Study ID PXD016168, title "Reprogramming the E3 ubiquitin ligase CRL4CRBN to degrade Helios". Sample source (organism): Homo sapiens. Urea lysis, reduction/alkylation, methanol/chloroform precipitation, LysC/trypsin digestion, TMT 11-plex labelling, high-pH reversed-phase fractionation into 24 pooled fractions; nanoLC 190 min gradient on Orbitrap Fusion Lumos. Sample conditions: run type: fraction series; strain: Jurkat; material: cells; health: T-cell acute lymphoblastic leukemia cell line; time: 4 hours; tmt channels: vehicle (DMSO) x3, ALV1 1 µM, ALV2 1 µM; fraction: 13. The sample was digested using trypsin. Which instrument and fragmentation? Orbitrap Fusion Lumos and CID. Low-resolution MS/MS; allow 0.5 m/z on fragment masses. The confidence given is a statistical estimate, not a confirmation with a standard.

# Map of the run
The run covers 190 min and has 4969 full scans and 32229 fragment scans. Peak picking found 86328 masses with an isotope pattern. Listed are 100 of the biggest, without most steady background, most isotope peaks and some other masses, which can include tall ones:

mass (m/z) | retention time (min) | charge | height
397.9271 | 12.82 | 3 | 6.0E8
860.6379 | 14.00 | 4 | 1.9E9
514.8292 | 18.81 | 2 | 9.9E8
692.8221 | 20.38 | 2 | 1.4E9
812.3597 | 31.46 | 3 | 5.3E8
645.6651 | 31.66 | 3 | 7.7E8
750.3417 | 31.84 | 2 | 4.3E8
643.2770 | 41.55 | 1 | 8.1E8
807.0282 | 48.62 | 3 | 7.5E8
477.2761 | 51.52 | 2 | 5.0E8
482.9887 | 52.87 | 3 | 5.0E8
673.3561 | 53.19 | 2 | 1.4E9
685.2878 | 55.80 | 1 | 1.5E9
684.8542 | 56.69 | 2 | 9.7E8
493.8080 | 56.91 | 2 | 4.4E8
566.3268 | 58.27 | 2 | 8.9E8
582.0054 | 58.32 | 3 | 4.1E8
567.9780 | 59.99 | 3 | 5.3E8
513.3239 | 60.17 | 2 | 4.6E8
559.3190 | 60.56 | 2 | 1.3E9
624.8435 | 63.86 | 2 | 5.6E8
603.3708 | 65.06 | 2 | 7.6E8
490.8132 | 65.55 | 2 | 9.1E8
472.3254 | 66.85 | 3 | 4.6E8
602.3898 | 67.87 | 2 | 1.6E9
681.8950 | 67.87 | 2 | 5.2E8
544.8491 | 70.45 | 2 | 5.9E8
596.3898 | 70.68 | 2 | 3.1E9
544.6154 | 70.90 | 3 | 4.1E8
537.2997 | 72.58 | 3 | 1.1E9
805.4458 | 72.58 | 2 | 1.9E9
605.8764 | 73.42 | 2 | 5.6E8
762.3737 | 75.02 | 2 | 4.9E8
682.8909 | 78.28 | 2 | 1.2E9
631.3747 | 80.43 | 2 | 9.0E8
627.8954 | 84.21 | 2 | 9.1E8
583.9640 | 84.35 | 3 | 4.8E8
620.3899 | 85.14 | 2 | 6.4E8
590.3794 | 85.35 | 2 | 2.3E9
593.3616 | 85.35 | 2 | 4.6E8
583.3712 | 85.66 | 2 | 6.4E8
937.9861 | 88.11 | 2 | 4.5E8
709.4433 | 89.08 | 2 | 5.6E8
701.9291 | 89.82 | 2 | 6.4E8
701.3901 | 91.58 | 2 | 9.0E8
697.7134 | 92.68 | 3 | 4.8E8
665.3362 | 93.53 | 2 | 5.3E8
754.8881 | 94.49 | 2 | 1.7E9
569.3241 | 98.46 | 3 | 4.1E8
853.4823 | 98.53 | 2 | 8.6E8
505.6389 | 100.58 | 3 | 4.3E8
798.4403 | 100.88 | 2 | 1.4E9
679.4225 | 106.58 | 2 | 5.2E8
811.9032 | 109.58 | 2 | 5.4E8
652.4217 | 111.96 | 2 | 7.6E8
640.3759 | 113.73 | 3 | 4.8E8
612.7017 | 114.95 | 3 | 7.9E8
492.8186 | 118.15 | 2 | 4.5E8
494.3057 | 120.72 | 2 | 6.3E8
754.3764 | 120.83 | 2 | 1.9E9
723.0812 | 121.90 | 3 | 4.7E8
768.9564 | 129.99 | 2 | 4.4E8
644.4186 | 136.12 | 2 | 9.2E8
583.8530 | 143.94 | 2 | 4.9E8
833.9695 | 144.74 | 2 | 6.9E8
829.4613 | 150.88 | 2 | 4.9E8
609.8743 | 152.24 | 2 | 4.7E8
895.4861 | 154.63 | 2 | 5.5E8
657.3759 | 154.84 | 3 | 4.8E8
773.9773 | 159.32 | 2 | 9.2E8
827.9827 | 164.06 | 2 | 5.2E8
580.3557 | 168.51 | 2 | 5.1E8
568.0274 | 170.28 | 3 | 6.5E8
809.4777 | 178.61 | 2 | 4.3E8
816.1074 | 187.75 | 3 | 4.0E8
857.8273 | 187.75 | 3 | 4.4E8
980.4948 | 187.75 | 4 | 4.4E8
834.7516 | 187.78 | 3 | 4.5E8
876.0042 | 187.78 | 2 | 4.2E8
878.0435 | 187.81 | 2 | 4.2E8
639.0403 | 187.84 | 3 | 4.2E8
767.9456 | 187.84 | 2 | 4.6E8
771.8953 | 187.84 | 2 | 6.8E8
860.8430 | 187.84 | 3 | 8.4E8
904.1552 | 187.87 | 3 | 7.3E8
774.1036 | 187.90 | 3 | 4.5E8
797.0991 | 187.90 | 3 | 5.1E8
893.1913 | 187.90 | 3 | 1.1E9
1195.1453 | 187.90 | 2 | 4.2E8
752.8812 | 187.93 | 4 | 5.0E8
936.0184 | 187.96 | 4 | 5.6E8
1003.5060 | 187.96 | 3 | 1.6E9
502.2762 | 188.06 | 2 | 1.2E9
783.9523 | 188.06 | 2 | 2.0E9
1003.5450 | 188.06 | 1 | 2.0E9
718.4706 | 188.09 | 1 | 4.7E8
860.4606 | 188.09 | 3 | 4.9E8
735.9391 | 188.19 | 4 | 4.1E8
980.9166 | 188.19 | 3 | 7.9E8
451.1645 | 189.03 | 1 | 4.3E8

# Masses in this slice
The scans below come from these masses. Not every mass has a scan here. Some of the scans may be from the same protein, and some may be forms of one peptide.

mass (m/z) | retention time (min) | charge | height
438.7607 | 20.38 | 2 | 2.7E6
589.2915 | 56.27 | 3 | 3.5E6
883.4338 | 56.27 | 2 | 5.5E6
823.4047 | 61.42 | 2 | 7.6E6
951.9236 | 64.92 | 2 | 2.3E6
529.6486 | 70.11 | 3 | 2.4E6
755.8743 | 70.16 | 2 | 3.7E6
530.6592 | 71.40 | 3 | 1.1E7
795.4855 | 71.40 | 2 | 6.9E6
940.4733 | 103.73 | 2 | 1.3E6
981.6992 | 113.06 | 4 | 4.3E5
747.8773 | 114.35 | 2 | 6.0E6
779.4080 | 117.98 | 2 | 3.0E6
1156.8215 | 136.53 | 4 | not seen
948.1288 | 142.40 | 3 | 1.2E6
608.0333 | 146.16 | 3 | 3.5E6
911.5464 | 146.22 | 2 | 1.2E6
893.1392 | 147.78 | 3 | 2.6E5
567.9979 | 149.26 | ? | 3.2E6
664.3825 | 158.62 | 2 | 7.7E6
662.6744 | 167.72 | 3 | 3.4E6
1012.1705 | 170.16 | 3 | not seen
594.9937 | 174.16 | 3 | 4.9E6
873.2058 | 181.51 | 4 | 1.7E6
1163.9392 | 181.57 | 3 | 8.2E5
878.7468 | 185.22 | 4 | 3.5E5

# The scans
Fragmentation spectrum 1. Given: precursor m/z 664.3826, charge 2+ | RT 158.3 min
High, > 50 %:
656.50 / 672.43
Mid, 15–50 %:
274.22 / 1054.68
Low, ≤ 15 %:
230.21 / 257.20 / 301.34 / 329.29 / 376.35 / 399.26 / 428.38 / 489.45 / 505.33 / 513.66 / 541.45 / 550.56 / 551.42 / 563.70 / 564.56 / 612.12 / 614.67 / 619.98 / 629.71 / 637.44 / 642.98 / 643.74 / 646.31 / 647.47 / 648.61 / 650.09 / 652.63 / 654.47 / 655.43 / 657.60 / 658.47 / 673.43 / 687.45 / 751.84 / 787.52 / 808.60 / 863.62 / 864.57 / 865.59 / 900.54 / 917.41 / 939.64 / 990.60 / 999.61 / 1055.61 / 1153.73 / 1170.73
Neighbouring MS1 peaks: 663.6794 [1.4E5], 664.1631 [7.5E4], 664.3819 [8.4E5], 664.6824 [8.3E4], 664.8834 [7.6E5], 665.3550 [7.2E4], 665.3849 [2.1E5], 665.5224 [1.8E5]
Marked peaks: 274.22: y2; 672.43: y5; 900.54: y7; 999.61: y8; 329.29: b1; 428.38: b2; 541.45: b3; 656.50: b4; 1054.68: b7; 657.60: b4 iso1; 673.43: y5 iso1; 1055.61: b7 iso1
Matches: {"(+229.16)-VVLDPWDVR": "99%"}

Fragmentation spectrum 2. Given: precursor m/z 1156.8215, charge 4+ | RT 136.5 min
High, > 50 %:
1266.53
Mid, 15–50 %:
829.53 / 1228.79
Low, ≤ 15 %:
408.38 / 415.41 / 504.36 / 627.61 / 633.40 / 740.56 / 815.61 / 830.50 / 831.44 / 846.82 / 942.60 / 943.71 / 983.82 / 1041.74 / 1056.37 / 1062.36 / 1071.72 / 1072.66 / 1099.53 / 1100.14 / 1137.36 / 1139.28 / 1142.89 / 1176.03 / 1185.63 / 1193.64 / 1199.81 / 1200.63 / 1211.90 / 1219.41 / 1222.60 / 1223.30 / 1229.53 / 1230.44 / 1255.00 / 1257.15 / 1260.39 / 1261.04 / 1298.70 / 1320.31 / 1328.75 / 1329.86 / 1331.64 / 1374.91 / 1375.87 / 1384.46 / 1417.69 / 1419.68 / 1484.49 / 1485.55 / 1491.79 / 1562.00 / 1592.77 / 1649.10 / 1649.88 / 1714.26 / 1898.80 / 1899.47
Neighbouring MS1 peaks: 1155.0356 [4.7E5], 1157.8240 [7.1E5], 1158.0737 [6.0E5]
Marked peaks: 633.40: y3; 829.53: y5; 415.41: y5 2+; 942.60: y6; 1071.72: y7; 1328.75: y9; 408.38: b3 2+; 846.82: b11 2+; 1898.80: b30 2+; 1374.91: b21-H2O 2+; 830.50: y5 iso1; 943.71: y6 iso1; 1072.66: y7 iso1; 1329.86: y9 iso1
Matches: {"(+229.16)-LK(+229.16)N(+0.98)GFPHPEPDC(+57.02)NPSEAASEESNSEIEQEIPVEQK(+229.16)": "85%"}

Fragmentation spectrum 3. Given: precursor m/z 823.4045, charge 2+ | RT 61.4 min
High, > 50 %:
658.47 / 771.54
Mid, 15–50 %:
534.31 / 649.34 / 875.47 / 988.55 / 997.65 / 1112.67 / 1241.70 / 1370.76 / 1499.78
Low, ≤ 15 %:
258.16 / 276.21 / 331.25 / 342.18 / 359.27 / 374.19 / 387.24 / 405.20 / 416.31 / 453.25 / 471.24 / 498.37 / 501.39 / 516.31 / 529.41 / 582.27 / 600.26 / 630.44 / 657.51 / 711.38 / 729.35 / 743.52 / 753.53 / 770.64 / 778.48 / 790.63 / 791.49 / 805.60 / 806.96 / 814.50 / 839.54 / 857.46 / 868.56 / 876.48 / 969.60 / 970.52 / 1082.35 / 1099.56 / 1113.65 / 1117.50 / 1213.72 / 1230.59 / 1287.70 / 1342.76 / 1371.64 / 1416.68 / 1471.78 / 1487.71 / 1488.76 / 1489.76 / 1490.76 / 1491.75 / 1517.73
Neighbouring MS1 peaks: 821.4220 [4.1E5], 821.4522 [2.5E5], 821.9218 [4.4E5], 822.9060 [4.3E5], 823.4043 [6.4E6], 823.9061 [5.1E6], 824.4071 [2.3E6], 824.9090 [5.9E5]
Marked peaks: none made
Matches: no reliable match

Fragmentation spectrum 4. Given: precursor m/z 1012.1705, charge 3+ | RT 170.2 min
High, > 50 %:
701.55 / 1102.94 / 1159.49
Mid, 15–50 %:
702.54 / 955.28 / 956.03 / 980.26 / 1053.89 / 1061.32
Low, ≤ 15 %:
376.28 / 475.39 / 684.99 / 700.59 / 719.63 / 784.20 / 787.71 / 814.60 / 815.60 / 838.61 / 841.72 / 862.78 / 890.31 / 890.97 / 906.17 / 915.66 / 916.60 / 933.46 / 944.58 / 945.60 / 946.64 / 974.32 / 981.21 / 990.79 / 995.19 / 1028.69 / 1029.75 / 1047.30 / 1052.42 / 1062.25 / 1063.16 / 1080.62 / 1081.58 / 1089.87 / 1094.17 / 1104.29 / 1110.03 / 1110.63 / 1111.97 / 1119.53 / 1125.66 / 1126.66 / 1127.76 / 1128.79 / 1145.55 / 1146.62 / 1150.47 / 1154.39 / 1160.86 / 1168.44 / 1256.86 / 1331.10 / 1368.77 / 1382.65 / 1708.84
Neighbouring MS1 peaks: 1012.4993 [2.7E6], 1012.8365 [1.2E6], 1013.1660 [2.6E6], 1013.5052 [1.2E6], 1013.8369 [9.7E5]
Marked peaks: none made
Matches: none found

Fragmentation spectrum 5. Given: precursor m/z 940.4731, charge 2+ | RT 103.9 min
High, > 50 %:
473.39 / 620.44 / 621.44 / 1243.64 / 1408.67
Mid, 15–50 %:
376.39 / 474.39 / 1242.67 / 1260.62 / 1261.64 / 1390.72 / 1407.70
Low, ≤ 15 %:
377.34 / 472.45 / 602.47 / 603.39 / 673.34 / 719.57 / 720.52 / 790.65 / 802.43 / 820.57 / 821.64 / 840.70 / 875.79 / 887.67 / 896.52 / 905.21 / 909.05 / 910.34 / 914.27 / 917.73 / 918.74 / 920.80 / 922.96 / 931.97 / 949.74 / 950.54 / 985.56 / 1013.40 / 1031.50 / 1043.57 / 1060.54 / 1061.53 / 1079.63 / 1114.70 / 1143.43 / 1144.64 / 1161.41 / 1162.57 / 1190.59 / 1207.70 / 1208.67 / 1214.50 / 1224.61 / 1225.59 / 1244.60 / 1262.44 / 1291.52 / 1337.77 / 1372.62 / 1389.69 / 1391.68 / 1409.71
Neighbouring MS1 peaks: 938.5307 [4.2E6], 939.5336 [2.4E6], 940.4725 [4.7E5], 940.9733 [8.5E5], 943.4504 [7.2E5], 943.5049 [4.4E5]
Marked peaks: 376.39: y1; 473.39: y2; 620.44: y3; 719.57: y4; 820.57: y5; 949.74: y6; 1207.70: y8; 673.34: b6; 802.43: b7; 1060.54: b9; 1161.41: b10; 1260.62: b11; 602.47: y3-H2O; 1190.59: y8-NH3; 1390.72: y10-NH3; 1242.67: b11-H2O; 1389.69: b12-H2O; 1407.70: b12 or y10; 377.34: y1 iso1; 474.39: y2 iso1; 621.44: y3 iso1; 821.64: y5 iso1; 1391.68: y10-NH3 iso1
Matches: {"TEEIAEEEETVFPK(+229.16)": "99%"}

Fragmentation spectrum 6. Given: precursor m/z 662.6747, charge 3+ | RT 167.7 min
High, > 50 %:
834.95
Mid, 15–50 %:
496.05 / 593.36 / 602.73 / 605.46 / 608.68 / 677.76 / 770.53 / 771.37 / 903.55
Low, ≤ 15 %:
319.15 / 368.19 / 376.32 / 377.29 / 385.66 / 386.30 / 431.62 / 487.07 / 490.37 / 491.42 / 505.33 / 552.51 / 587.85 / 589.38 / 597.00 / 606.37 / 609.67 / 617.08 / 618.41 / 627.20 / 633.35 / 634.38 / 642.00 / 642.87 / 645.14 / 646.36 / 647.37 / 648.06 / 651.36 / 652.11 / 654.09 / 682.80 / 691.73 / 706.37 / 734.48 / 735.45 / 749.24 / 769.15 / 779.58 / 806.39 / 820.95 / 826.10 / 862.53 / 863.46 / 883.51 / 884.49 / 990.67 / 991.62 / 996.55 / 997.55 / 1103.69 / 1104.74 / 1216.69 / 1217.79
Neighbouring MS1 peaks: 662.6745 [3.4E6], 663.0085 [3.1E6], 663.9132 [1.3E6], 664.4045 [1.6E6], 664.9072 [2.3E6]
Marked peaks: 319.15: y2; 633.35: y4; 883.51: y6; 996.55: y7; 691.73: y10 2+; 490.37: b2; 605.46: b3; 734.48: b4; 862.53: b5; 990.67: b6; 496.05: b6 2+; 1103.69: b7; 552.51: b7 2+; 1216.69: b8; 608.68: b8 2+; 677.76: b9 2+; 602.73: b12 3+; 487.07: b6-H2O 2+; 770.53: b10 2+ or y5; 491.42: b2 iso1; 735.45: b4 iso1; 863.46: b5 iso1; 991.62: b6 iso1
Matches: {"(+229.16)-FIDEQQILHWQHY": "99%"}

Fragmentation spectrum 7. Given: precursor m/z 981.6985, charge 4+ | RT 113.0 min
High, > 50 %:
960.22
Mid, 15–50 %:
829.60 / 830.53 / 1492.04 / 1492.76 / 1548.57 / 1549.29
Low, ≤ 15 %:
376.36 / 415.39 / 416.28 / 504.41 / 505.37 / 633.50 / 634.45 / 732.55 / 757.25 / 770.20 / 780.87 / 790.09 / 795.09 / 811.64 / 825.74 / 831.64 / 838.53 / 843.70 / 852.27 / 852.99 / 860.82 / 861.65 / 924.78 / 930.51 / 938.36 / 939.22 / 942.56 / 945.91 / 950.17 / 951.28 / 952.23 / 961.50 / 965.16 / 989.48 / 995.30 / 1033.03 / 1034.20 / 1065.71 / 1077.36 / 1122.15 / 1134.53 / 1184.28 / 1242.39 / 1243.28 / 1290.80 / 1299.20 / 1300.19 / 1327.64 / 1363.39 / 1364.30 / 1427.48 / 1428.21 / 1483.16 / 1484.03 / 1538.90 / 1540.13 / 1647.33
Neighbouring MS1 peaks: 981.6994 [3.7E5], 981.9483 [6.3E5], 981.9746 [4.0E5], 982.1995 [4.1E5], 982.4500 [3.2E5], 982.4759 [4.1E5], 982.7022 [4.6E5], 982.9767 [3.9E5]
Compared with scan 2, this peptide measures about 700.49 Da lighter. Recurring here: scan 2's y5 and y5 2+. Moved by the same mass, divided by the ion's charge: scan 2's b30 2+ to 1548.57 (b28 2+ here).
Marked peaks: 376.36: y1; 504.41: y2; 829.60: y5; 415.39: y5 2+; 790.09: b14 2+; 860.82: b16 2+; 1242.39: b23 2+; 1363.39: b25 2+; 1492.04: b27 2+; 1548.57: b28 2+; 924.78: y6-H2O; 960.22: b18-H2O 2+; 830.53: y5 iso1
Matches: {"NGFPHPEPDC(+57.02)NPSEAASEESNSEIEQEIPVEQK(+229.16)": "90%"}

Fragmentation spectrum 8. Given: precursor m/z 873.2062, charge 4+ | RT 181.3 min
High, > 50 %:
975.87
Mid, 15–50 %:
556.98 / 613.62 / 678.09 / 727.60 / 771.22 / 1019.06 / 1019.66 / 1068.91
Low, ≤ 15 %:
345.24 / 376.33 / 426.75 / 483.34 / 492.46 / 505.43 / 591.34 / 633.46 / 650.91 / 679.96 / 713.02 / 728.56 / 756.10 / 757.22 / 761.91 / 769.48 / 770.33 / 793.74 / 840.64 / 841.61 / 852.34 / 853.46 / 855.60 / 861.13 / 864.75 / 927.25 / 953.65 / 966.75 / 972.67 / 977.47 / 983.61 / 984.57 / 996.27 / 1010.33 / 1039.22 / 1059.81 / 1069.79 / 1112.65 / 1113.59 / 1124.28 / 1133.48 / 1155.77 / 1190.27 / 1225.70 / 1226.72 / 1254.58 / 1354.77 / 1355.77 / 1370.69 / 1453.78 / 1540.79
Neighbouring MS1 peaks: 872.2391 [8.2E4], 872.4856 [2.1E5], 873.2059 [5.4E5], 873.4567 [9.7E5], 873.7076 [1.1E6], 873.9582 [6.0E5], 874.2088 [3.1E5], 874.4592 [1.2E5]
Marked peaks: 633.46: y4; 927.25: y15 2+; 975.87: y16 2+; 650.91: y16 3+; 1019.06: y17 2+; 679.96: y17 3+; 1133.48: y19 2+; 793.74: y20 3+; 769.48: b5; 983.61: b7; 492.46: b7 2+; 1112.65: b8; 556.98: b8 2+; 1225.70: b9; 613.62: b9 2+; 727.60: b11 2+; 771.22: b12 2+; 678.09: y10 2+ or b10 2+; 1068.91: y18 2+ or b18 2+; 770.33: b5 iso1; 984.57: b7 iso1; 1113.59: b8 iso1; 1226.72: b9 iso1
Matches: {"(+229.16)-DPPTETLELEVSPDPASQILEHTQGAEK(+229.16)": "99%"}

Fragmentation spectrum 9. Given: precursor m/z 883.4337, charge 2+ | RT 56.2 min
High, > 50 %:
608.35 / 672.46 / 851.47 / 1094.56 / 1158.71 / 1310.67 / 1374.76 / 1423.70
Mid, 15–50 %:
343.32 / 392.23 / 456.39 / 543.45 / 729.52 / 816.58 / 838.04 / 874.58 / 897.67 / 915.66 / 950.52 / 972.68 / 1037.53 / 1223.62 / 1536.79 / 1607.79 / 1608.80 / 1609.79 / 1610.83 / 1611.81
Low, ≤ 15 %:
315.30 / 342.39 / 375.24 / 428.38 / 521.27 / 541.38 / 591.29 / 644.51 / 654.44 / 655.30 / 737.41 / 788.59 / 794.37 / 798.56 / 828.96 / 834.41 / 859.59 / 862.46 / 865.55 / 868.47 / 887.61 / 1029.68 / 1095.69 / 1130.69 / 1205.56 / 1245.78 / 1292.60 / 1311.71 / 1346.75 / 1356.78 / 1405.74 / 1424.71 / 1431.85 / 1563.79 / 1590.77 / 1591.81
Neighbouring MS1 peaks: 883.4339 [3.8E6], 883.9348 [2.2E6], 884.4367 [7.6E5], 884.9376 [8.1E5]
Marked peaks: 392.23: y3; 521.27: y4; 608.35: y5; 737.41: y6; 794.37: y7; 851.47: y8; 950.52: y9; 1037.53: y10; 1094.56: y11; 1223.62: y12; 1310.67: y13; 1423.70: y14; 343.32: b1; 456.39: b2; 543.45: b3; 672.46: b4; 729.52: b5; 816.58: b6; 915.66: b7; 972.68: b8; 1029.68: b9; 1158.71: b10; 1245.78: b11; 1374.76: b12; 1431.85: b13; 1591.81: b14; 375.24: y3-NH3; 591.29: y5-NH3; 834.41: y8-NH3; 1205.56: y12-H2O; 1292.60: y13-H2O; 1405.74: y14-H2O; 654.44: b4-H2O; 798.56: b6-H2O; 897.67: b7-H2O; 1356.78: b12-H2O; 315.30: a1; 428.38: a2; 644.51: a4; 788.59: a6; 887.61: a7; 1130.69: a10; 1346.75: a12; 1563.79: a14; 874.58: p-H2O 2+; 1095.69: y11 iso1; 1311.71: y13 iso1; 1424.71: y14 iso1
Matches: {"(+229.16)-LLSEGSVGGESEGC(+57.02)R": "99%"}

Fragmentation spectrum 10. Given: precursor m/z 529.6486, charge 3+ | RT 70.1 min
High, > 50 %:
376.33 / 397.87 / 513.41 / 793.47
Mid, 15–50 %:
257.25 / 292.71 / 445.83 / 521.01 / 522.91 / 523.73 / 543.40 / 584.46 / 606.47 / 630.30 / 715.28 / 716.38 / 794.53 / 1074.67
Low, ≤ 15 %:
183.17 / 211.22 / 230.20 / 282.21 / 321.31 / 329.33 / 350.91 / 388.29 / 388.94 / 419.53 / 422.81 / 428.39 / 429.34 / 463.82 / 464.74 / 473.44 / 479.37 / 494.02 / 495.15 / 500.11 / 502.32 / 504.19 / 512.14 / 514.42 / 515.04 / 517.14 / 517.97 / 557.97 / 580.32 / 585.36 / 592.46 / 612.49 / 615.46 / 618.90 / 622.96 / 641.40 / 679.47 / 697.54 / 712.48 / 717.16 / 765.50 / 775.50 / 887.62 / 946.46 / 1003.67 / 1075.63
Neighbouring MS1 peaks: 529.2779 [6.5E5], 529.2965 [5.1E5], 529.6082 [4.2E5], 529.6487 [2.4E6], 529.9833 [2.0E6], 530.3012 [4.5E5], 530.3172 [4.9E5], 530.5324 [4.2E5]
Marked peaks: 376.33: y1; 513.41: y2; 257.25: y2 2+; 584.46: y3; 292.71: y3 2+; 697.54: y4; 397.87: y5 2+; 479.37: y6 2+; 522.91: y7 2+; 580.32: y8 2+; 329.33: b1; 428.39: b2; 543.40: b3; 793.47: b5; 445.83: b6 2+; 1003.67: b7; 502.32: b7 2+; 1074.67: b8; 606.47: b9 2+; 679.47: y4-H2O; 612.49: b4-H2O; 775.50: b5-H2O; 388.29: b5-H2O 2+; 630.30: b4 or y9 2+; 523.73: p-H2O 3+; 514.42: y2 iso1; 585.36: y3 iso1; 1075.63: b8 iso1
Matches: {"(+229.16)-VVN(+0.98)SYPLAHK(+229.16)": "98%"}

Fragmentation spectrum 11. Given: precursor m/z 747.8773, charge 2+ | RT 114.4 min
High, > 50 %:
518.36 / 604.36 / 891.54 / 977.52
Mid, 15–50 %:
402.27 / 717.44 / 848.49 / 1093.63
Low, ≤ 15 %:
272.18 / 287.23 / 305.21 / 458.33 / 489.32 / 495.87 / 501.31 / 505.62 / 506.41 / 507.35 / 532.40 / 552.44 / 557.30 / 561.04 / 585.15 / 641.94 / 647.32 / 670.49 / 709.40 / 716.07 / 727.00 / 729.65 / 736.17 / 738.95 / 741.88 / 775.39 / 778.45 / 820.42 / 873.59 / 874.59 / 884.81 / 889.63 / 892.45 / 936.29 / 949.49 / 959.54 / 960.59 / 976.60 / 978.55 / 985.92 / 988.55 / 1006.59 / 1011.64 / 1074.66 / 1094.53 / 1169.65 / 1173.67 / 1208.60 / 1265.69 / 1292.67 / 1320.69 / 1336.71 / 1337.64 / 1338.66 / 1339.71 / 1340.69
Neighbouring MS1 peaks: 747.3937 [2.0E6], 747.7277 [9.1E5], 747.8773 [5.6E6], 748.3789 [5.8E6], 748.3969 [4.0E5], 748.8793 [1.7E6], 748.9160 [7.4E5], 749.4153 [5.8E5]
Marked peaks: 518.36: y4; 778.45: y6; 891.54: y7; 1006.59: y8; 1093.63: y9; 1208.60: y10; 287.23: b1; 402.27: b2; 489.32: b3; 604.36: b4; 717.44: b5; 848.49: b6; 977.52: b7; 1074.66: b8; 1173.67: b9; 1320.69: b10; 305.21: y2-NH3; 501.31: y4-NH3; 873.59: y7-H2O; 988.55: y8-H2O; 959.54: b7-H2O; 949.49: a7; 1292.67: a10; 738.95: p-H2O 2+; 892.45: y7 iso1; 960.59: b7-H2O iso1; 978.55: b7 iso1; 1094.53: y9 iso1
Matches: {"(+229.16)-GDSDLMEPVFR": "99%"}

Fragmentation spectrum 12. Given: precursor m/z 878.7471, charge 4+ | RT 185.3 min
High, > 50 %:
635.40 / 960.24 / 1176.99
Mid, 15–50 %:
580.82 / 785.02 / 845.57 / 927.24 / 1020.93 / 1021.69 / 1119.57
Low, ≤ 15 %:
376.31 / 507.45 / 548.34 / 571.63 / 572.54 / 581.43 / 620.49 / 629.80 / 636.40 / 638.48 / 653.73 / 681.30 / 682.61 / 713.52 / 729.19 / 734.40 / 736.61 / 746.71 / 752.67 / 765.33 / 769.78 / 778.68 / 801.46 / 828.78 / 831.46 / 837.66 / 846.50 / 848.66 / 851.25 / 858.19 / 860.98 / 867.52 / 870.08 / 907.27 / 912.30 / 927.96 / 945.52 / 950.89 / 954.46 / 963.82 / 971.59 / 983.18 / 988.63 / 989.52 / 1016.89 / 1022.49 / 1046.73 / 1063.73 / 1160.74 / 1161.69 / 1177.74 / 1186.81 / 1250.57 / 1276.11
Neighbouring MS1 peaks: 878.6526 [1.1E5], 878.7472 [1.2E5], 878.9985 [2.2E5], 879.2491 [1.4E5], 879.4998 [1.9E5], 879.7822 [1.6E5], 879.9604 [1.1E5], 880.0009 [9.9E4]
Marked peaks: 376.31: y1; 548.34: y3; 635.40: y4; 734.40: y5; 848.66: y6; 1063.73: y8; 1160.74: y9; 580.82: y9 2+; 638.48: y10 2+; 736.61: y12 2+; 752.67: b11 2+; 963.82: b15 2+; 681.30: b16 3+; 713.52: b17 3+; 1119.57: b18 2+; 746.71: b18 3+; 1176.99: b19 2+; 785.02: b19 3+; 927.24: b23 3+; 960.24: b24 3+; 831.46: y6-NH3; 945.52: y7-NH3; 636.40: y4 iso1
Matches: {"(+229.16)-NILLHQLQSARPVILDPVDPTNNVSGDK(+229.16)": "99%"}

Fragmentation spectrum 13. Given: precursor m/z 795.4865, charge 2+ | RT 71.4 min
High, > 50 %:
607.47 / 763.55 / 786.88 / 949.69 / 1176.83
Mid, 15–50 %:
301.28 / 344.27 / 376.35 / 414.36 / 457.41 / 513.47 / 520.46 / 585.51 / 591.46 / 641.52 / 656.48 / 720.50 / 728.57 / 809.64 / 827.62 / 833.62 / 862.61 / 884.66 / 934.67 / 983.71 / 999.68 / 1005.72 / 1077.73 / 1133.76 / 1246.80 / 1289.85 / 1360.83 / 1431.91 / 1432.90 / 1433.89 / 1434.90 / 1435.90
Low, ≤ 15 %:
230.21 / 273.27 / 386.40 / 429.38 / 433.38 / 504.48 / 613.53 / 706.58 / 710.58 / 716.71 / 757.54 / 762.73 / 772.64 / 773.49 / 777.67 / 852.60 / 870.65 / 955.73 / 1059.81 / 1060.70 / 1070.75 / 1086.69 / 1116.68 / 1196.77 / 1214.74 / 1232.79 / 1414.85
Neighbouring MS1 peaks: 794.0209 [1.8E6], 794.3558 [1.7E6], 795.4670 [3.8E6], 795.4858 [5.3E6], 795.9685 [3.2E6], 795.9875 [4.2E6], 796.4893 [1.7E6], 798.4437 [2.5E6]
Marked peaks: 376.35: y1; 433.38: y2; 520.46: y3; 607.47: y4; 706.58: y5; 763.55: y6; 862.61: y7; 949.69: y8; 1077.73: y9; 1176.83: y10; 1289.85: y11; 301.28: b1; 414.36: b2; 513.47: b3; 641.52: b4; 728.57: b5; 827.62: b6; 884.66: b7; 983.71: b8; 1070.75: b9; 1214.74: b11; 1059.81: y9-H2O; 1060.70: y9-NH3; 710.58: b5-H2O; 809.64: b6-H2O; 1196.77: b11-H2O; 273.27: a1; 386.40: a2; 613.53: a4; 955.73: a8; 786.88: p-H2O 2+
Matches: {"(+229.16)-AIVQSVGVSSGK(+229.16)": "99%"}

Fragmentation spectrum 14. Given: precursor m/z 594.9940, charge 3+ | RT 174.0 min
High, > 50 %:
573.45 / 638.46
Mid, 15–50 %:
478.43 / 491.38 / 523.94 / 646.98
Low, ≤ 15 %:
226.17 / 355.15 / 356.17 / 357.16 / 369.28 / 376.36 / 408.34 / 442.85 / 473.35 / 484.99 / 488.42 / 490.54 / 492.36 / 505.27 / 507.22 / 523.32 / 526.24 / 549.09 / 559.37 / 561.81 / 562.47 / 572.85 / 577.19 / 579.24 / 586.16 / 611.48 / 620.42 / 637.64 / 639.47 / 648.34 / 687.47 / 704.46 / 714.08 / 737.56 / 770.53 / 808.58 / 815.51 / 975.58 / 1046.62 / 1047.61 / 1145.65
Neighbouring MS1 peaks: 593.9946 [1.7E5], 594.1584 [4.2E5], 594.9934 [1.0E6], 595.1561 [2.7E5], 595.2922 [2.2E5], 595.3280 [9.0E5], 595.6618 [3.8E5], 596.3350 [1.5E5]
Marked peaks: 376.36: y1; 491.38: y2; 638.46: y3; 737.56: y4; 369.28: y4 2+; 808.58: y5; 484.99: y6 2+; 549.09: y7 2+; 687.47: b4; 815.51: b5; 975.58: b6; 488.42: b6 2+; 1046.62: b7; 523.94: b7 2+; 1145.65: b8; 573.45: b8 2+; 646.98: b9 2+; 704.46: b10 2+; 620.42: y3-H2O; 492.36: y2 iso1; 639.47: y3 iso1; 1047.61: b7 iso1
Matches: {"(+229.16)-LC(+57.02)ALQC(+57.02)AVFDK(+229.16)": "99%"}

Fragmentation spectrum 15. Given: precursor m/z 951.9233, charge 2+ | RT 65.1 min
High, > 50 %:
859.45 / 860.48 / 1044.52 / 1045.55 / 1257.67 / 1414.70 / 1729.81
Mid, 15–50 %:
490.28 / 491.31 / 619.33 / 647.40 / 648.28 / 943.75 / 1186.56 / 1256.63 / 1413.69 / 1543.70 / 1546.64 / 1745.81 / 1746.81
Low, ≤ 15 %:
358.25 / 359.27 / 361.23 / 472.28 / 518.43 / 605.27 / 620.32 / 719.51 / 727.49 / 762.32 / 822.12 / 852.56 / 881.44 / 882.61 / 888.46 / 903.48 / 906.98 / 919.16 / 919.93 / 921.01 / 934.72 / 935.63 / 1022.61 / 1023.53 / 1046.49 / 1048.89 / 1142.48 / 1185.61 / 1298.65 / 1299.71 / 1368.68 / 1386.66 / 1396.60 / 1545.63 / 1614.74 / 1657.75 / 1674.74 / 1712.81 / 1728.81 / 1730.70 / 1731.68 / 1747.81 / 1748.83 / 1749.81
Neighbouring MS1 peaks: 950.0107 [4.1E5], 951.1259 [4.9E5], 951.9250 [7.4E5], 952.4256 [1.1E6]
Marked peaks: 361.23: y3; 490.28: y4; 605.27: y5; 881.44: y7; 1044.52: y8; 1256.63: y10; 1545.63: y12; 358.25: b1; 518.43: b2; 647.40: b3; 859.45: b5; 1022.61: b6; 1185.61: b7; 1298.65: b8; 1413.69: b9; 1728.81: b12; 472.28: y4-H2O; 1142.48: y9-NH3; 1368.68: y11-NH3; 727.49: b4-NH3; 1396.60: b9-NH3; 619.33: a3; 943.75: p-NH3 2+; 648.28: b3 iso1
Matches: {"(+229.16)-QC(+57.02)EPDYYLDEADR": "99%"}

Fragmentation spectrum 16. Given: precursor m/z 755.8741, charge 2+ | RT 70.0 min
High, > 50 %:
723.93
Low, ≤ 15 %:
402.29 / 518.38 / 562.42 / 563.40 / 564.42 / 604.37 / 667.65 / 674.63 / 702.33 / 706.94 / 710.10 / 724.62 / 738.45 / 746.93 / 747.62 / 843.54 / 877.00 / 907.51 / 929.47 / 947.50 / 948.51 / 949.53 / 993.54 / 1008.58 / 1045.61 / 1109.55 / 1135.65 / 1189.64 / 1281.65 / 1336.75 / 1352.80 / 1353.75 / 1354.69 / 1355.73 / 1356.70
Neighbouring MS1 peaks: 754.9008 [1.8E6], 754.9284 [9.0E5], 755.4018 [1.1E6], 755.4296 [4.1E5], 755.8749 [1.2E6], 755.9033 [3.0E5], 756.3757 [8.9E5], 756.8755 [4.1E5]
Compared with scan 11, the neutral mass is about 15.99 Da heavier. Recurring here: scan 11's b2, b4 and y4. Shifted by that mass: scan 11's b7 to 993.54, b9 to 1189.64, y7 to 907.51, y9 to 1109.55.
Marked peaks: 518.38: y4; 907.51: y7; 1109.55: y9; 402.29: b2; 604.37: b4; 993.54: b7; 1189.64: b9; 746.93: p-H2O 2+
Matches: {"(+229.16)-GDSDLM(+15.99)EPVFR": "99%"}

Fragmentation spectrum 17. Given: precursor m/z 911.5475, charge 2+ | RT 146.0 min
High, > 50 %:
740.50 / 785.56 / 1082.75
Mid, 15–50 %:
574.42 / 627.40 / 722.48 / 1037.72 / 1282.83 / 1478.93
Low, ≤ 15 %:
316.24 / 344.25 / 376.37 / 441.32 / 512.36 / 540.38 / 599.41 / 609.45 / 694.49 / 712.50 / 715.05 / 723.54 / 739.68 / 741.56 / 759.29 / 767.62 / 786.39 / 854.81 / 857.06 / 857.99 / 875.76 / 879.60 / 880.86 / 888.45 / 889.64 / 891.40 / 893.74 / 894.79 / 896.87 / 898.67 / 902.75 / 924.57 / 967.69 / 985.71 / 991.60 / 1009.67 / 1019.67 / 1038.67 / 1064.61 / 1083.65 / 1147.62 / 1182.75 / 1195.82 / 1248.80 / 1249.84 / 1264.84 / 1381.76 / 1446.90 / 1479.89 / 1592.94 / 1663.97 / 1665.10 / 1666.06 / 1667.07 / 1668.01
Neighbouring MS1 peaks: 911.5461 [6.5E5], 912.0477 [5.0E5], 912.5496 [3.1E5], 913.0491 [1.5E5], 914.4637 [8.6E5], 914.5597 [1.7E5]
Marked peaks: 376.37: y1; 574.42: y3; 785.56: y5; 898.67: y6; 985.71: y7; 1082.75: y8; 1195.82: y9; 1282.83: y10; 1478.93: y12; 344.25: b1; 441.32: b2; 540.38: b3; 627.40: b4; 740.50: b5; 924.57: b7; 1037.72: b8; 1248.80: b10; 1446.90: b12; 1064.61: y8-H2O; 1264.84: y10-H2O; 609.45: b4-H2O; 722.48: b5-H2O; 1019.67: b8-H2O; 316.24: a1; 512.36: a3; 712.50: a5; 1009.67: a8; 902.75: p-H2O 2+; 741.56: b5 iso1; 786.39: y5 iso1; 1038.67: b8 iso1; 1083.65: y8 iso1; 1249.84: b10 iso1; 1479.89: y12 iso1
Matches: {"(+229.16)-NPVSLPSLPNPTK(+229.16)": "99%"}

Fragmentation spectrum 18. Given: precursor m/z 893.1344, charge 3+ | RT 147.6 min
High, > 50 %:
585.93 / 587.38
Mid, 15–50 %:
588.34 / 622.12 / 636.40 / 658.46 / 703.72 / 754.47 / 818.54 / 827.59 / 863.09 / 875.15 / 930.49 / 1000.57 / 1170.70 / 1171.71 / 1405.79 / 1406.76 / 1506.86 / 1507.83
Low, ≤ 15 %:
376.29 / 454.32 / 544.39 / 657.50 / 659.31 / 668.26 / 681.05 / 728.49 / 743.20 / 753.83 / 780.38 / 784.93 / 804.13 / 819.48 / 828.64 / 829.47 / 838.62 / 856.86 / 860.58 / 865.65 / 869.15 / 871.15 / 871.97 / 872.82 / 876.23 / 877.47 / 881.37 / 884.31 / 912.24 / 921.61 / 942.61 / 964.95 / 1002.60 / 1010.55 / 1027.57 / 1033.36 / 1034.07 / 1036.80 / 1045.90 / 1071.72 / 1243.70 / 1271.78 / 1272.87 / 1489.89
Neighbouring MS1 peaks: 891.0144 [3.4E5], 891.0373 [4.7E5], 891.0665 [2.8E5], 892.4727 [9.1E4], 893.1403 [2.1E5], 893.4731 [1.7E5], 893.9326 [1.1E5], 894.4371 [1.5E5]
Marked peaks: 376.29: y1; 587.38: y3; 658.46: y4; 818.54: y5; 1002.60: y7; 1170.70: y9; 585.93: y9 2+; 1271.78: y10; 636.40: y10 2+; 804.13: y13 2+; 544.39: b4; 657.50: b5; 728.49: b6; 827.59: b7; 942.61: b8; 1071.72: b9; 1243.70: b11; 1406.76: b12; 703.72: b12 2+; 1507.83: b13; 754.47: b13 2+; 838.62: b15 2+; 930.49: b17 2+; 1010.55: b18 2+; 1045.90: b19 2+; 921.61: b17-H2O 2+; 588.34: y3 iso1; 659.31: y4 iso1; 819.48: y5 iso1; 828.64: b7 iso1; 1171.71: y9 iso1; 1272.87: y10 iso1
Matches: {"(+229.16)-GASVLAVDEN(+0.98)GYTPALAC(+57.02)APNK(+229.16)": "95%"}

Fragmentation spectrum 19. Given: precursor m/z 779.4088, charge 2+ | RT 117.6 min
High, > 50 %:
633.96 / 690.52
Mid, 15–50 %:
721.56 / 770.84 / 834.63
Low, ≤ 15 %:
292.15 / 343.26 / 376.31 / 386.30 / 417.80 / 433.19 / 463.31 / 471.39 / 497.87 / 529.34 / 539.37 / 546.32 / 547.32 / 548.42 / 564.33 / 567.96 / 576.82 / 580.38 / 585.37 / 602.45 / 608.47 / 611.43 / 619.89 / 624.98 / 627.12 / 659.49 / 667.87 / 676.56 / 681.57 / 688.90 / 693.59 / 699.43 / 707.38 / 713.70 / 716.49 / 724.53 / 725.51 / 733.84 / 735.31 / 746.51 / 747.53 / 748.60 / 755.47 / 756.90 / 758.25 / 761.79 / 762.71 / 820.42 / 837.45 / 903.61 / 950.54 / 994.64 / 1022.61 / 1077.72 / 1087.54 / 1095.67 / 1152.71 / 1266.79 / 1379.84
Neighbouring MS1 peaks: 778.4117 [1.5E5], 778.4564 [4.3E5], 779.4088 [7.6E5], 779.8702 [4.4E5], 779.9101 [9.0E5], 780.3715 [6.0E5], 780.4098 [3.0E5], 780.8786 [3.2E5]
Marked peaks: 292.15: y2; 463.31: y4; 564.33: y5; 724.53: y6; 837.45: y7; 1087.54: y9; 471.39: b2; 608.47: b3; 721.56: b4; 834.63: b5; 994.64: b6; 1095.67: b7; 1152.71: b8; 1266.79: b9; 633.96: b9 2+; 1379.84: b10; 690.52: b10 2+; 546.32: y5-H2O; 707.38: y6-NH3; 1077.72: b7-H2O; 693.59: a4; 725.51: y6 iso1
Matches: {"(+229.16)-IQHILC(+57.02)TGNLC(+57.02)": "99%"}

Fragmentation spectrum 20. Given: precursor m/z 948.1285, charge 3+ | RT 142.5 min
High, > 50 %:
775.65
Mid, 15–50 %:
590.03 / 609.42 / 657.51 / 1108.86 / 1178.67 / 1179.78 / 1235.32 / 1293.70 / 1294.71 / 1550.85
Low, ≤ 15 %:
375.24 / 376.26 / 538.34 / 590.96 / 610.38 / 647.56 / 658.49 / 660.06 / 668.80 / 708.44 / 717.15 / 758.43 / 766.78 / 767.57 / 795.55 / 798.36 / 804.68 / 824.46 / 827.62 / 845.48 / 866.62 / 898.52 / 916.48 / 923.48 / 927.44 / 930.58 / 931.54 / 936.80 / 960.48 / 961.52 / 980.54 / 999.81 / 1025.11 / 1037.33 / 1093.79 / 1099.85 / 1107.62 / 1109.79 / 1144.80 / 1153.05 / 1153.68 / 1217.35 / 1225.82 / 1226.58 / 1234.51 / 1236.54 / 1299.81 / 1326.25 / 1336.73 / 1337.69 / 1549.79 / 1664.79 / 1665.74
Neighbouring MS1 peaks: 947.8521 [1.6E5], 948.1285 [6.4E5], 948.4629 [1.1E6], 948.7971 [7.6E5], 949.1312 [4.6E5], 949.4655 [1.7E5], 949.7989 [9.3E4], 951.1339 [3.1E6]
Marked peaks: 375.24: y3; 538.34: y4; 609.42: y5; 708.44: y6; 795.55: y7; 980.54: y9; 1178.67: y11; 590.03: y11 2+; 1293.70: y12; 647.56: y12 2+; 804.68: y15 2+; 999.81: y18 2+; 1099.85: y20 2+; 758.43: b5; 845.48: b6; 960.48: b7; 1107.62: b8; 1336.73: b10; 1549.79: b12; 775.65: b12 2+; 1664.79: b13; 1153.05: b20 2+; 1234.51: b21 2+; 1108.86: b19-H2O 2+; 376.26: y3 iso1; 610.38: y5 iso1; 961.52: b7 iso1; 1179.78: y11 iso1; 1294.71: y12 iso1; 1550.85: b12 iso1
Matches: {"(+229.16)-N(+0.98)GNELSDFQTNVDPTGQSVAYSIR": "90%", "(+229.16)-NGN(+0.98)ELSDFQTNVDPTGQSVAYSIR": "5%"}
The fragments leave the site open.

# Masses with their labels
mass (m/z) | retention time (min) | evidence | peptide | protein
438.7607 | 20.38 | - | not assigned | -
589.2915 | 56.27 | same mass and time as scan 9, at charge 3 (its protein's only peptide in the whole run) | (+229.16)-LLSEGSVGGESEGC(+57.02)R | RIPOR2 (rests on one peptide)
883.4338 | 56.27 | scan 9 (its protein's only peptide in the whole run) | (+229.16)-LLSEGSVGGESEGC(+57.02)R | RIPOR2 (rests on one peptide)
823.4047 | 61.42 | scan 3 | not assigned | -
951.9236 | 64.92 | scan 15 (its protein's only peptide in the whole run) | (+229.16)-QC(+57.02)EPDYYLDEADR | TNFRSF8 (rests on one peptide)
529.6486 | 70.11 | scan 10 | (+229.16)-VVN(+0.98)SYPLAHK(+229.16) | DDX20
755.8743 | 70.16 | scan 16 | (+229.16)-GDSDLM(+15.99)EPVFR | TONSL
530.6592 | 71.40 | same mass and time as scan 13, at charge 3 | (+229.16)-AIVQSVGVSSGK(+229.16) | AIFM1
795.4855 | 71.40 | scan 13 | (+229.16)-AIVQSVGVSSGK(+229.16) | AIFM1
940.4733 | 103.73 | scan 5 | TEEIAEEEETVFPK(+229.16) | DDX21
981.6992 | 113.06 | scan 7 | NGFPHPEPDC(+57.02)NPSEAASEESNSEIEQEIPVEQK(+229.16) | DDX21
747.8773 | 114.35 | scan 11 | (+229.16)-GDSDLMEPVFR | TONSL
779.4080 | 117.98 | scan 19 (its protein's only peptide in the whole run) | (+229.16)-IQHILC(+57.02)TGNLC(+57.02) | VPS29 (rests on one peptide)
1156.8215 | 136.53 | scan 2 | (+229.16)-LK(+229.16)N(+0.98)GFPHPEPDC(+57.02)NPSEAASEESNSEIEQEIPVEQK(+229.16) | DDX21
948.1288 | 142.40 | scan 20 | (+229.16)-N(+0.98)GNELSDFQTNVDPTGQSVAYSIR (site uncertain) | SIRPG
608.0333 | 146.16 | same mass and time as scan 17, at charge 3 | (+229.16)-NPVSLPSLPNPTK(+229.16) | ATF7IP
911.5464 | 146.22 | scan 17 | (+229.16)-NPVSLPSLPNPTK(+229.16) | ATF7IP
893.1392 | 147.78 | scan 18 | (+229.16)-GASVLAVDEN(+0.98)GYTPALAC(+57.02)APNK(+229.16) | ANKRD28
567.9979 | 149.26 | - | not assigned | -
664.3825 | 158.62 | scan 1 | (+229.16)-VVLDPWDVR | SIRPG
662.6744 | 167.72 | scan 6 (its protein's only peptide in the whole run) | (+229.16)-FIDEQQILHWQHY | MED31 (rests on one peptide)
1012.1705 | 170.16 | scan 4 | not assigned | -
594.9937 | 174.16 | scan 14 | (+229.16)-LC(+57.02)ALQC(+57.02)AVFDK(+229.16) | ATF7IP
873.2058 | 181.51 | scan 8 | (+229.16)-DPPTETLELEVSPDPASQILEHTQGAEK(+229.16) | FKBPL
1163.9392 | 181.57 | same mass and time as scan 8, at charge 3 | (+229.16)-DPPTETLELEVSPDPASQILEHTQGAEK(+229.16) | FKBPL
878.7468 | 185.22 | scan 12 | (+229.16)-NILLHQLQSARPVILDPVDPTNNVSGDK(+229.16) | OAS2

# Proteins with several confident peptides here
- Scans 1 and 20: 2 peptides of Signal-regulatory protein gamma (SIRPG, Q9P1W8). These scans cover residues 185-208 and 213-221 of its 387 residues.
- Scans 2, 5 and 7: 3 peptides of Nucleolar RNA helicase 2 (DDX21, Q9NR30). These scans cover residues 41-54 and 150-184 of its 783 residues.
- Scans 14 and 17: 2 peptides of Activating transcription factor 7-interacting protein 1 (ATF7IP, Q6VMQ6). These scans cover residues 607-617 and 831-843 of its 1270 residues.